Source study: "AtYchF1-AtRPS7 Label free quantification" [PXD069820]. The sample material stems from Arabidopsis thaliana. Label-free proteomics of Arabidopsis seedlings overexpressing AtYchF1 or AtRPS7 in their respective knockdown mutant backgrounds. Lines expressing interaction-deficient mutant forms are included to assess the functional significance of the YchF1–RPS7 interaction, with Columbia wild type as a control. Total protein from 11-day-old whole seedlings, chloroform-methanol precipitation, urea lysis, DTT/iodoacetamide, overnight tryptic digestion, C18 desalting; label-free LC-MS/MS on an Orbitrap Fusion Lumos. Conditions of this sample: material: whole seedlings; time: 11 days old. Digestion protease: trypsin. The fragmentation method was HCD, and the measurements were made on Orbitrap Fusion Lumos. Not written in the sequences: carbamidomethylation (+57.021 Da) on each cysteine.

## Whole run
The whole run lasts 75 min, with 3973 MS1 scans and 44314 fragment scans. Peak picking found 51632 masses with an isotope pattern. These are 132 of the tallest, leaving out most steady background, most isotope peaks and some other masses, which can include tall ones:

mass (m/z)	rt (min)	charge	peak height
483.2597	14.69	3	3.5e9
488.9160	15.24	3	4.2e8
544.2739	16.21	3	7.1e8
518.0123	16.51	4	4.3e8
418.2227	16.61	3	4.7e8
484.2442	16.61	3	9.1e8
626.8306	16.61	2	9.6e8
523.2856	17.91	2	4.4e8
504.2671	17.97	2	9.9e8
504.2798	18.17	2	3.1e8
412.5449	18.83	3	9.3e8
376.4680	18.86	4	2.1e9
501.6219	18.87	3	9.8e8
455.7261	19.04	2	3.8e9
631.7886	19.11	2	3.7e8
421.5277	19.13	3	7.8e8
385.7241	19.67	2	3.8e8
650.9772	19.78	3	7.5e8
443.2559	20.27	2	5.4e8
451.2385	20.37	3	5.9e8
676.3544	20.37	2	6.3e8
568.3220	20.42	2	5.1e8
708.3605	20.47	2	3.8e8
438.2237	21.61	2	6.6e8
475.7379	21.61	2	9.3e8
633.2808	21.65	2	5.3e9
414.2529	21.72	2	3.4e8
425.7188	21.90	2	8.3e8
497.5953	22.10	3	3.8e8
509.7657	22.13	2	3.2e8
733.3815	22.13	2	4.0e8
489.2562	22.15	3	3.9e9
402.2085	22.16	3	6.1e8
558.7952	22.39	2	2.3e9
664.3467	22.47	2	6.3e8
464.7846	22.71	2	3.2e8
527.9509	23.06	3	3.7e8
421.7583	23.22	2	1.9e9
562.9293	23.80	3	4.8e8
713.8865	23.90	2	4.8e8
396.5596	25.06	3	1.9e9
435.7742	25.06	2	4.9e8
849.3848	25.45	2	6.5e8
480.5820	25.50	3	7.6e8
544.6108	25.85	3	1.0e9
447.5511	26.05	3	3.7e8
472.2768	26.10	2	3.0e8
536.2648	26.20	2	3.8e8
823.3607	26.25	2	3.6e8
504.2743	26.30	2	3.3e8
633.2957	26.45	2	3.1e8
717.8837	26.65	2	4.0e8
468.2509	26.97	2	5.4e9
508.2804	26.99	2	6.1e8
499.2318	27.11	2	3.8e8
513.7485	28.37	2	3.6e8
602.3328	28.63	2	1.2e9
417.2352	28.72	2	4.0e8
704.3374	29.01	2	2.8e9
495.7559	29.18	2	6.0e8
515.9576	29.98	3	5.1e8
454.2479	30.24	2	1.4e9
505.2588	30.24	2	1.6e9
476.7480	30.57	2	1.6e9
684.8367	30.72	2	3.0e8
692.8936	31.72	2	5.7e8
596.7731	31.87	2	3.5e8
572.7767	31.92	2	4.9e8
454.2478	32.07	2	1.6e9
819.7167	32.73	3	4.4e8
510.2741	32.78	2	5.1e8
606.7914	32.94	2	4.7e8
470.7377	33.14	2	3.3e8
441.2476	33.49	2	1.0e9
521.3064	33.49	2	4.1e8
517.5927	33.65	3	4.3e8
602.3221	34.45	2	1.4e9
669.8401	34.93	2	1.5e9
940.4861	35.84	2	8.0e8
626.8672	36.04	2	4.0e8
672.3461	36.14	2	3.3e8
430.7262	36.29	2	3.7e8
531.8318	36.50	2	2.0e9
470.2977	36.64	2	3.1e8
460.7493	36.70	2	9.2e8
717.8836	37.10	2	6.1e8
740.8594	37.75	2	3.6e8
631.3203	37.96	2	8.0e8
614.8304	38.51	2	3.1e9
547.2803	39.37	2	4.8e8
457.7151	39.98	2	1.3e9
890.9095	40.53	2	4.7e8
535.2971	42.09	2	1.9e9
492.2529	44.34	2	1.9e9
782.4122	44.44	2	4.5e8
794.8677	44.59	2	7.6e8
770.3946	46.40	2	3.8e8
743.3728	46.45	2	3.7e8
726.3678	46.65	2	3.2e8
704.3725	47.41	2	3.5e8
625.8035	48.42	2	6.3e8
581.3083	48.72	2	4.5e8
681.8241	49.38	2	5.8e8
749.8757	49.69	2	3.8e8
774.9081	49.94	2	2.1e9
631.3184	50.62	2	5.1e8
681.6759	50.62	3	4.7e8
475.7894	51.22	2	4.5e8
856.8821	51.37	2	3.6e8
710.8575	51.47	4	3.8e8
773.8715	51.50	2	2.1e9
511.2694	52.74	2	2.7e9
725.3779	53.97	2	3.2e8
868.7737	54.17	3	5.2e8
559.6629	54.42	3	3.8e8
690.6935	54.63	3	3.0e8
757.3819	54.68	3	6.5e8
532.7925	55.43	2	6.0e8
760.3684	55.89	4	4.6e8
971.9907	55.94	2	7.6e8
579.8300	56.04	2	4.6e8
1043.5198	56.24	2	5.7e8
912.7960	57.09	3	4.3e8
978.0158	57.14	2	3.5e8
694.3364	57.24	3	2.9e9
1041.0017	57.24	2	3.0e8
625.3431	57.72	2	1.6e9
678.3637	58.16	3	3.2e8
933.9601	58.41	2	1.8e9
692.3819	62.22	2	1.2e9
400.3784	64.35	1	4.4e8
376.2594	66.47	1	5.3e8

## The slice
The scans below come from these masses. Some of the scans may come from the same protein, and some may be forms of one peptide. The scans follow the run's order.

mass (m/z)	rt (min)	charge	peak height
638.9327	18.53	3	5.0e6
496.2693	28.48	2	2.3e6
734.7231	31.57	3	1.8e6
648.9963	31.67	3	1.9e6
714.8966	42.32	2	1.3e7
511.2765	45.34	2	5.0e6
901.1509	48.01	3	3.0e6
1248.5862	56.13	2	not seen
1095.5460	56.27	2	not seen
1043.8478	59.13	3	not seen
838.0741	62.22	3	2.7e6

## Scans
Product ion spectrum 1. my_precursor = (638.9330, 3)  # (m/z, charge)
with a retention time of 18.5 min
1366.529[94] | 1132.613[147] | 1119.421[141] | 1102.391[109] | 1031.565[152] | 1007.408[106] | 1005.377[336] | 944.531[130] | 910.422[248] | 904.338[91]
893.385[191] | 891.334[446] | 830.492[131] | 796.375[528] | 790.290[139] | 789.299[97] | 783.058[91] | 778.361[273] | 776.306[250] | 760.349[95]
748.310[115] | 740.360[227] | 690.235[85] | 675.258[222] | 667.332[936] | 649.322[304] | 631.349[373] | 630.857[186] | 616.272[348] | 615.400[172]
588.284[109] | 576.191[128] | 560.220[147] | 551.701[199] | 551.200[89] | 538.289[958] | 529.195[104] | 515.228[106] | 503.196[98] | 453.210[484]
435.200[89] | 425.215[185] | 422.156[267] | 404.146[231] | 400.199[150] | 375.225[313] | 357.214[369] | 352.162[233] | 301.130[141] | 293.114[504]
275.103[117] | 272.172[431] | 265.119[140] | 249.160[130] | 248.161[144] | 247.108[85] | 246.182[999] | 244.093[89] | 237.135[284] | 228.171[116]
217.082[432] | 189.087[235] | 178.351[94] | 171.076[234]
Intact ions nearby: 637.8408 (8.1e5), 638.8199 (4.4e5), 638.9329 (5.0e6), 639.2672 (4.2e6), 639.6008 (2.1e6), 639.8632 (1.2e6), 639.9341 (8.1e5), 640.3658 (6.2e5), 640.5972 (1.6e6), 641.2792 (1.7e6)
Matched peaks: y2 (246.18), y3 (375.23), y4 (538.29), y5 (667.33), y6 (796.38), y7 (910.42), b2 (217.08), b4 (453.21), b5 (616.27), b6 (776.31), b7 (891.33), b8 (1005.38), b8 2+ (503.20), b9 (1119.42), y2-H2O (228.17), y3-H2O (357.21), y5-H2O (649.32), y6-H2O (778.36), y7-NH3 (893.39), b4-H2O (435.20), b9-NH3 (1102.39), b9-NH3 2+ (551.70), a2 (189.09), a4 (425.22), a6 (748.31), VH internal (237.14), NE internal (244.09), EY-CO internal (265.12), EY-H2O internal (275.10), EY internal (293.11), HY internal (301.13), DVH internal (352.16), VHY internal (400.20), EEY-H2O internal (404.15), EEY internal (422.16), DVHY internal (515.23), EEYE internal (551.20), HYCD internal (576.19)
Peptide: TDVHYCDNNEEYEVK (secure)

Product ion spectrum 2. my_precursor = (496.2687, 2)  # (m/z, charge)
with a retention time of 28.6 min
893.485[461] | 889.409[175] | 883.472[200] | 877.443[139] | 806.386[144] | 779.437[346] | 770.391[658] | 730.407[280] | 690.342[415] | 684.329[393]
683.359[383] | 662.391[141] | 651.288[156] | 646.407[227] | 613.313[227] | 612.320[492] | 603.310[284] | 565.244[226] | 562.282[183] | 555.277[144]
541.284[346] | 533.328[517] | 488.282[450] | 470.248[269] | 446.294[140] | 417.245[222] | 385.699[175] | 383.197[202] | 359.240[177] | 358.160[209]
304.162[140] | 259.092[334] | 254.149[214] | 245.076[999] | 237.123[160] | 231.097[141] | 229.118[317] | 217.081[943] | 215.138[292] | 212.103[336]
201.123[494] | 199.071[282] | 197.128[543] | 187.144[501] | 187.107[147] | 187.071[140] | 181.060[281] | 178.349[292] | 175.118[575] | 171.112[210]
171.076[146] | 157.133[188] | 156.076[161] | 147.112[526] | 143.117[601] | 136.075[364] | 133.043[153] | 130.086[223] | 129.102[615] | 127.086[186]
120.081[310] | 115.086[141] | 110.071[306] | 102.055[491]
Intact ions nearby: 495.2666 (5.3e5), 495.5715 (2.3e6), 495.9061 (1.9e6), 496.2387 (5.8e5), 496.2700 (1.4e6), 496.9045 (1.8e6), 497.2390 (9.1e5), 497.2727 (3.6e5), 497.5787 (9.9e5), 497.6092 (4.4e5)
Matched peaks: y1 (147.11), y4 (446.29), y5 (533.33), y6 (646.41), b2 (217.08), y1-H2O (129.10), y1-NH3 (130.09), y4-NH3 2+ (215.14), b2-H2O (199.07), a1 (102.06)
Peptide: ESELSSLVK (probable)

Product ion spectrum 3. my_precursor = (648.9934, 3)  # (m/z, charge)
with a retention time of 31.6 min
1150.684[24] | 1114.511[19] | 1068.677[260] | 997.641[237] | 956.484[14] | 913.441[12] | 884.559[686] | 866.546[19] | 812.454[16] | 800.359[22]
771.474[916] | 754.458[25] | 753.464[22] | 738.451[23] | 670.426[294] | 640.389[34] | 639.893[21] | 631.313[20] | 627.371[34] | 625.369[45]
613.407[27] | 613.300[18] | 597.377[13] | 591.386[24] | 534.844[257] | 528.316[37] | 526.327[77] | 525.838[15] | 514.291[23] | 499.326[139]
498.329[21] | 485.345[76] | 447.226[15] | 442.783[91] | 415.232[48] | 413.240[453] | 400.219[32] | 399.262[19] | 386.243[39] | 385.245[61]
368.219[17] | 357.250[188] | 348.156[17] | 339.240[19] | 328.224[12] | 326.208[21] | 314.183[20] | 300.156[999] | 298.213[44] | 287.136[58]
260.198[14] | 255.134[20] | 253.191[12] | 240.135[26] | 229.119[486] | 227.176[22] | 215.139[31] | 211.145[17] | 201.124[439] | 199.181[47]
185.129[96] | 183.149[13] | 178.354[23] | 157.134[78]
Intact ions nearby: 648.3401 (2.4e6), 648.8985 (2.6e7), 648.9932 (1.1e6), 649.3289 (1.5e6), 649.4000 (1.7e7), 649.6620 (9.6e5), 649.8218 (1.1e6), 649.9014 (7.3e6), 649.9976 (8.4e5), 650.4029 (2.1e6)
Matched peaks: y8 (956.48), y11 2+ (631.31), b2 (185.13), b3 (298.21), a2 (157.13)
Peptide: ALLEQEAAYNTLSQEHK (probable)
Likely also present: DIALITGQKPIK, 2+, precursor 648.90. Ions: b2 (229.12), y2 (260.20), b3 (300.16), y3 (357.25), b4 (413.24), y4 (485.35), b5 (526.33), y5 (613.41), b6 (627.37), y6 (670.43), y7 (771.47), b8 (812.45), y8 (884.56), y9 (997.64), y10 (1068.68), b11 (1150.68)

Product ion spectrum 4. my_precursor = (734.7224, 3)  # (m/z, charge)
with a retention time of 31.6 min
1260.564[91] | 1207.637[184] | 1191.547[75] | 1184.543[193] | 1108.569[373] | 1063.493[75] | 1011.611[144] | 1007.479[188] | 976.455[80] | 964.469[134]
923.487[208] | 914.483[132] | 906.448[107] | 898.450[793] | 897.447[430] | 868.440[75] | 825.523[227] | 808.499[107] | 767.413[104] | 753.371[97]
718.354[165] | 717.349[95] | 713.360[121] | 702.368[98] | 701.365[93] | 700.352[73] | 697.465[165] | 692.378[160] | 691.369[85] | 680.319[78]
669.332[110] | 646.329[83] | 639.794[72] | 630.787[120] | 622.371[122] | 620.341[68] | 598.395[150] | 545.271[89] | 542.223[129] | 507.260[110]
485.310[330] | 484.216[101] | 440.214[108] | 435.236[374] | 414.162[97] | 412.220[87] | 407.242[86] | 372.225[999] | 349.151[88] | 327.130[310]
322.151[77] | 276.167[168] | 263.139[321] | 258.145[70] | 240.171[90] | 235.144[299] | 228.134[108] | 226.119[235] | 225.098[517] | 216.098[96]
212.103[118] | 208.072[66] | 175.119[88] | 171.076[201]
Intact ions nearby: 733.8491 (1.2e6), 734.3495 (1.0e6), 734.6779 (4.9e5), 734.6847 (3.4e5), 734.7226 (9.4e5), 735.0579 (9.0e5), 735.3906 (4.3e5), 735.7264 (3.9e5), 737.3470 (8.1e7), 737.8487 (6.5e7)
Matched peaks: y3 (372.23), y4 (485.31), y5 (598.40), y6 (697.47), y7 (825.52), y9 (1011.61), b2 (225.10), b3 (322.15), b4 (435.24), b6 (646.33), b9 (976.46), b10 (1063.49), b11 (1191.55), b12 2+ (639.79), y2-NH3 (258.15), y7-NH3 (808.50), b12-H2O (1260.56), b12-H2O 2+ (630.79), b13-H2O 2+ (680.32), a4 (407.24), PNTND internal (542.22)
Peptide: SHPIPNTNDSQSVQVILPQK (secure)

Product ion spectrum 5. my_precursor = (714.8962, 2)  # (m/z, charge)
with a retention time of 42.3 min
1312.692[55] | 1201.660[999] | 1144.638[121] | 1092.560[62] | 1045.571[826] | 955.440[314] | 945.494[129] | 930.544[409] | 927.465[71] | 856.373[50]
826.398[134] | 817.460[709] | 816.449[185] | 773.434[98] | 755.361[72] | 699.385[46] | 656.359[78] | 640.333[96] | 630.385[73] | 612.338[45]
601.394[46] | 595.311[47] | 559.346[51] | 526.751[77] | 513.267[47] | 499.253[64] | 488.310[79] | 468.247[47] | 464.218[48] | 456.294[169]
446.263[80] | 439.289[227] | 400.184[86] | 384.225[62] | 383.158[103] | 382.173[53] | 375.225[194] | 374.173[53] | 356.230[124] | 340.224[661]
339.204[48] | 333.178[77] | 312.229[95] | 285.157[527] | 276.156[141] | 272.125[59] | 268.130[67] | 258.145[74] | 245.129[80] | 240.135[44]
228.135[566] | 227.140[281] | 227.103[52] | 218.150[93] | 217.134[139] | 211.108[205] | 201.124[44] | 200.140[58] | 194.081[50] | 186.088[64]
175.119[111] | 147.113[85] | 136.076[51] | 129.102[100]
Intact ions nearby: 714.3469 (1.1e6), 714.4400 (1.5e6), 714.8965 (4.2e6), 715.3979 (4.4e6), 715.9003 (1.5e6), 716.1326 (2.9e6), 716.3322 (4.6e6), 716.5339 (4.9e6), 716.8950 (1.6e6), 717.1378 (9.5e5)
Matched peaks: y1 (175.12), y4 (456.29), y7 (817.46), y8 (930.54), y9 (1045.57), y10 (1144.64), y11 (1201.66), b2 (228.14), b3 (285.16), b4 (384.23), b5 (499.25), b6 (612.34), y6-NH3 (699.39), y12-NH3 (1312.69), y12-H2O 2+ (656.36), b2-NH3 (211.11), b3-NH3 (268.13), b6-NH3 (595.31), a2 (200.14), a4 (356.23), QG internal (186.09), GVD internal (272.13), QGVD internal (400.18), imm(Y) (136.08)
Peptide: VQGVDITPYPIAR (secure)

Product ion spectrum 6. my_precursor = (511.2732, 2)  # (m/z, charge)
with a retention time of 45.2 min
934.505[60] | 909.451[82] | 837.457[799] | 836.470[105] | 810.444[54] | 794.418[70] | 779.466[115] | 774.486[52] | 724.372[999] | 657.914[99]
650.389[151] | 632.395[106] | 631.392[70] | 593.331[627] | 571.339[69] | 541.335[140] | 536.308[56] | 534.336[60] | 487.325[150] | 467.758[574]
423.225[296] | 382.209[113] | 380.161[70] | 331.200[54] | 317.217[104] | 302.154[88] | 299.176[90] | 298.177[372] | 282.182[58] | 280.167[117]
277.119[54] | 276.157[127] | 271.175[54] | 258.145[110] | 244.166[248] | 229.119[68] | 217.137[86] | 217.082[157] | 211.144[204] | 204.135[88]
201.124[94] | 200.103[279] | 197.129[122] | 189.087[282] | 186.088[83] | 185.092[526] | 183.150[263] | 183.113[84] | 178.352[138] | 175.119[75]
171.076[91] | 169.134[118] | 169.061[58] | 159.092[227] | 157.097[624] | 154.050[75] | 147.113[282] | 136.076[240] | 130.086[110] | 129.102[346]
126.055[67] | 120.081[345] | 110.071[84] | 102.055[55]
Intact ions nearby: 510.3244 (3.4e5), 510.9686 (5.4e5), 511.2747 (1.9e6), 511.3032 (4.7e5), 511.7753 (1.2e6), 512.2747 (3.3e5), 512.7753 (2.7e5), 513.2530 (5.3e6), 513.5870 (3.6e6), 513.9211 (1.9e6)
Matched peaks: y1 (147.11), y2 (276.16), y3 (423.23), y4 (536.31), y5 (593.33), y6 (724.37), y7 (837.46), y8 (934.51), y8 2+ (467.76), b2 (185.09), b3 (298.18), y1-H2O (129.10), y1-NH3 (130.09), y2-H2O (258.15), b3-H2O (280.17), a2 (157.10), PL-CO internal (183.15), PL internal (211.14), FE internal (277.12), LMG internal (302.15), imm(E) (102.06), imm(F) (120.08)
Peptide: SPLMGIFEK (favoured); or SPLMGLFEK (outside chance)
These differ only by I and L, which have the same mass.

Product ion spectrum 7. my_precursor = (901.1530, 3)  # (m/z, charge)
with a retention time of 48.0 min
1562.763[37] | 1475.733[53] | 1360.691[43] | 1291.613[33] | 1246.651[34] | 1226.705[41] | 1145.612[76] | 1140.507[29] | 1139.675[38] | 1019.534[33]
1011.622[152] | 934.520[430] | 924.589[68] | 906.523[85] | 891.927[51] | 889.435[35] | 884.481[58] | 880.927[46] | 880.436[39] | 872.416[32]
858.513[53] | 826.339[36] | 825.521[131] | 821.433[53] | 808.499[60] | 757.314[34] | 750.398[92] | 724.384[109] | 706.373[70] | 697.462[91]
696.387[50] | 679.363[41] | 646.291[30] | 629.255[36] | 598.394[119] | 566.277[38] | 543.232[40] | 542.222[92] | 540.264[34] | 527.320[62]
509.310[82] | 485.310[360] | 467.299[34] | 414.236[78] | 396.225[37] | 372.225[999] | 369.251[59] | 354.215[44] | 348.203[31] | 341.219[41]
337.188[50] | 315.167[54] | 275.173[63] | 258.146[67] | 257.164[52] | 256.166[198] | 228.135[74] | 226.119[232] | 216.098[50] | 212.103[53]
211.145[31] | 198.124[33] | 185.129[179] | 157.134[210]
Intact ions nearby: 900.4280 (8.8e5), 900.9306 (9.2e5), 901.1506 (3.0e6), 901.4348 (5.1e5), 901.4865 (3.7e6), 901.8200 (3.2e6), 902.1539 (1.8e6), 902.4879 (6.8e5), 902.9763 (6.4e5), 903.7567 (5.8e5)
Relative to scan 4, this peptide measures about 499.29 Da heavier. The peaks in common include that scan's y3, y4, y5, y6, y7 and y9. Shifted by that mass: scan 4's b2 to 724.38 (b7 here), b3 to 821.43 (b8 here), b4 to 934.52 (b9 here), b6 to 1145.61 (b11 here), b9 to 1475.73 (b14 here).
Matched peaks: y2 (275.17), y3 (372.23), y4 (485.31), y5 (598.39), y6 (697.46), y7 (825.52), y8 (924.59), y9 (1011.62), y10 (1139.68), y11 (1226.71), b2 (185.13), b3 (256.17), b4 (369.25), b7 (724.38), b8 (821.43), b9 (934.52), b11 (1145.61), b14 (1475.73), b15 (1562.76), b17 2+ (889.44), y2-NH3 (258.15), y3-H2O (354.22), y4-H2O (467.30), y7-NH3 (808.50), b7-H2O (706.37), b17-H2O 2+ (880.44), b17-NH3 2+ (880.93), a2 (157.13), a7 (696.39), a9 (906.52), PQ-CO internal (198.12), PI internal (211.15), PN internal (212.10), NT internal (216.10), PQ internal (226.12), VQ internal (228.14), QSV internal (315.17), QVI internal (341.22), HPI internal (348.20), SVQV internal (414.24), PNTND internal (542.22), PNTNDS internal (629.26)
Peptide: AIAIMSHPIPNTNDSQSVQVILPQK (secure)

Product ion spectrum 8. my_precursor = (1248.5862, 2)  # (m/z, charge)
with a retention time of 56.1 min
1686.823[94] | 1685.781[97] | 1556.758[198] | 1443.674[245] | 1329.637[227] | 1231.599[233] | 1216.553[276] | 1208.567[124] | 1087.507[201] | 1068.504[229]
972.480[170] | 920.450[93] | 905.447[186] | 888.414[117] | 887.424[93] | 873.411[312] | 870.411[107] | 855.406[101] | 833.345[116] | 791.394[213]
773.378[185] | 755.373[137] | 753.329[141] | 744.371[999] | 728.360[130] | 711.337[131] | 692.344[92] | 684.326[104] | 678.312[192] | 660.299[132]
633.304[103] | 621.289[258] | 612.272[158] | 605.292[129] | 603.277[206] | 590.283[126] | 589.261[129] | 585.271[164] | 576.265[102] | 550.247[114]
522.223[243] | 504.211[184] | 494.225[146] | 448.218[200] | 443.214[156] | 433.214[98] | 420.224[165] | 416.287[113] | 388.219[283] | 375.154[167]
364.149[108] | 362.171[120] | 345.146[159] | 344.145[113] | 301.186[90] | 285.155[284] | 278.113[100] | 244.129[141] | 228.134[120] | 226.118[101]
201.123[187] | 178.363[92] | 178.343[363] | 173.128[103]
Matched peaks: y3 (301.19), y4 (388.22), y7 (744.37), y8 (873.41), y9 (972.48), y10 (1087.51), y11 (1216.55), y12 (1329.64), y13 (1443.67), y14 (1556.76), b2 (201.12), y8-H2O (855.41), a2 (173.13), VSG-H2O internal (226.12), VSG internal (244.13), EDV internal (344.15)
Peptide: TVYSSCLELNLEDVEPCVSGPK (secure)

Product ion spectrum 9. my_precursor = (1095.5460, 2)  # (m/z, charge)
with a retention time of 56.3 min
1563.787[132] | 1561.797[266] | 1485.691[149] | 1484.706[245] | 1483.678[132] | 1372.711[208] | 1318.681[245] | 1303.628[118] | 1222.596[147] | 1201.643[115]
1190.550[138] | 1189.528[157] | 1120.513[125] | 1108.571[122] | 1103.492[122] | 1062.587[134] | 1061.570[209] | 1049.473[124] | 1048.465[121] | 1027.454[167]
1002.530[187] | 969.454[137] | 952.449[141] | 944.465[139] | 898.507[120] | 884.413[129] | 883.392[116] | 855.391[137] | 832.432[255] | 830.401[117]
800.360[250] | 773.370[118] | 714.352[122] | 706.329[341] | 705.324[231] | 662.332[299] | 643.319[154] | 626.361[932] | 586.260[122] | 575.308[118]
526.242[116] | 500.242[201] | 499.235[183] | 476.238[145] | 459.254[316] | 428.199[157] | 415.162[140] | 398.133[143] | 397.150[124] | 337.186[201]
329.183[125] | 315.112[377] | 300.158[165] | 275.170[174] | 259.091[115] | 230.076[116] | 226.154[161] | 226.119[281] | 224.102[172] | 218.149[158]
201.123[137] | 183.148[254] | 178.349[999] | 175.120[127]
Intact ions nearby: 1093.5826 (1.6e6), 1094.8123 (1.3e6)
Matched peaks: y3 (275.17), y10 (1108.57), y12 (1318.68), y14 (1563.79), b2 (230.08), b4 (415.16), b9 (969.45), y9-NH3 (944.47), b4-H2O (397.15), b4-NH3 (398.13)
Peptide: DNGQIVMNPLFQSQETIAGK (probable)

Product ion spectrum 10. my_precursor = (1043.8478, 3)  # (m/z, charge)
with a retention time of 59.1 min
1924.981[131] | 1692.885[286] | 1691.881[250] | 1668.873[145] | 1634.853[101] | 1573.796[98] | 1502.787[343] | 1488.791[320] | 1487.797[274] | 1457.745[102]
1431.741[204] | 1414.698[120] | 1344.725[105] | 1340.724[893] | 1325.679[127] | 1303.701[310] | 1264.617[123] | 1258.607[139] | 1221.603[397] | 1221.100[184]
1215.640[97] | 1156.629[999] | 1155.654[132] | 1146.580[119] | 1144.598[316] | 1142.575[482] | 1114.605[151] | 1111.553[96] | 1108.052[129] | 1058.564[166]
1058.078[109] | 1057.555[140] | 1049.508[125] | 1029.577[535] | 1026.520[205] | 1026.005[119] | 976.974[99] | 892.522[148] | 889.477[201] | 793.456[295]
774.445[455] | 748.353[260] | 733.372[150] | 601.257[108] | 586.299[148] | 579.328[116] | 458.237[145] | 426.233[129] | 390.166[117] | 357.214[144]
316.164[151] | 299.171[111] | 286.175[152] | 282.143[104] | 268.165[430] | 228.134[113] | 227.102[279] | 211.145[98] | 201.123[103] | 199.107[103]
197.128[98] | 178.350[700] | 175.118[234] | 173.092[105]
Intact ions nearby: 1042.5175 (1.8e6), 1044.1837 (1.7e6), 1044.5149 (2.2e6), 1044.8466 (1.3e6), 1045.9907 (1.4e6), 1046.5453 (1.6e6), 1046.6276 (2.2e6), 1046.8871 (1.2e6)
Matched peaks: y1 (175.12), y4 (579.33), y6 (793.46), y7 (892.52), y8 (1029.58), y9 (1144.60), y11 (1340.72), y12 (1487.80), y13 (1634.85), y14 (1691.88), y18 2+ (1026.52), y19 2+ (1108.05), y21 2+ (1221.10), y22 2+ (1264.62), b2 (173.09), b3 (286.18), b4 (357.21), b3-H2O (268.17), IAN internal (299.17), PEY internal (390.17), y21 2+ 13C (1221.60), y12 13C (1488.79), y14 13C (1692.89)
Peptide: ATIANMSPEYGATMGFFPVDHVTLQYLR (secure)

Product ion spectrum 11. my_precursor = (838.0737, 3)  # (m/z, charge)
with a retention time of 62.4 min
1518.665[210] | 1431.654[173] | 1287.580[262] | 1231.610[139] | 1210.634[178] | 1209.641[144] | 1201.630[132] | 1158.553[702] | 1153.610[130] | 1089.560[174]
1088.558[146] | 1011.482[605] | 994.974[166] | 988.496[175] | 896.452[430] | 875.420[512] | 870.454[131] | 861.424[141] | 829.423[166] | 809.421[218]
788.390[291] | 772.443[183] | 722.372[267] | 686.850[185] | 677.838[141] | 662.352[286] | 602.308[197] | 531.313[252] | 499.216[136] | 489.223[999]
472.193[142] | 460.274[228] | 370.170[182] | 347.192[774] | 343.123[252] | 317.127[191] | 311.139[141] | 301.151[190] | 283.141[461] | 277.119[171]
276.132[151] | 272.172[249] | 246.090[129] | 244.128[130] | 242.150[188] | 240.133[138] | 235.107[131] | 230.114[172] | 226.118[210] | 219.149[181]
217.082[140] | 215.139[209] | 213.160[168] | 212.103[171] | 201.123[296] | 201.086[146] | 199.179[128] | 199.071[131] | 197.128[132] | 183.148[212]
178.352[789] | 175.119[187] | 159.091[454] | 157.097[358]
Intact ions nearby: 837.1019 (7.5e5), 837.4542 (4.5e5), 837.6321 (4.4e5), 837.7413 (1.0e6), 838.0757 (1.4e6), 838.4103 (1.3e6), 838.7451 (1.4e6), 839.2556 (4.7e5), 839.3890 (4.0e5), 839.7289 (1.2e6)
Matched peaks: none
Peptide: unassigned

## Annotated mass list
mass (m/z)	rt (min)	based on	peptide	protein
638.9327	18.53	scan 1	TDVHYCDNNEEYEVK	MD-2-related lipid recognition domain-containing protein / ML domain-containing protein (F4J7G5)
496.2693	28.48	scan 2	ESELSSLVK	CIP1
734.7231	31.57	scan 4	SHPIPNTNDSQSVQVILPQK	GDI1
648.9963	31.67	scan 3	ALLEQEAAYNTLSQEHK	a variant or close relative of CIP1
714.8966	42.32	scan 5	VQGVDITPYPIAR	MD-2-related lipid recognition domain-containing protein / ML domain-containing protein (F4J7G5)
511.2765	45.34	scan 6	SPLMGIFEK (I or L uncertain)	GDI1 (or a close relative)
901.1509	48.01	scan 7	AIAIMSHPIPNTNDSQSVQVILPQK	GDI1
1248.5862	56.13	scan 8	TVYSSCLELNLEDVEPCVSGPK	ACO1
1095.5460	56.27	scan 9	DNGQIVMNPLFQSQETIAGK	VPS26A
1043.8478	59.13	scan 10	ATIANMSPEYGATMGFFPVDHVTLQYLR	ACO1
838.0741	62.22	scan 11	unknown	-

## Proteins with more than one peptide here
- Scans 1 and 5: 2 peptides of MD-2-related lipid recognition domain-containing protein / ML domain-containing protein (At3g11780, F4J7G5). These scans cover residues 25-52 of its 171 residues.
- Scans 2 and 3: 2 peptides of COP1-interactive protein 1 (CIP1, F4JZY1) or of its close relatives.
- Scans 4, 6 and 7: 3 peptides of Guanosine nucleotide diphosphate dissociation inhibitor 1 (GDI1, Q96254). These scans cover residues 128-136 and 301-325 of its 445 residues. 1 of the peptides could also come from a close relative.
- Scans 8 and 10: 2 peptides of Aconitate hydratase 1 (ACO1, Q42560). These scans cover residues 298-325 and 357-378 of its 898 residues.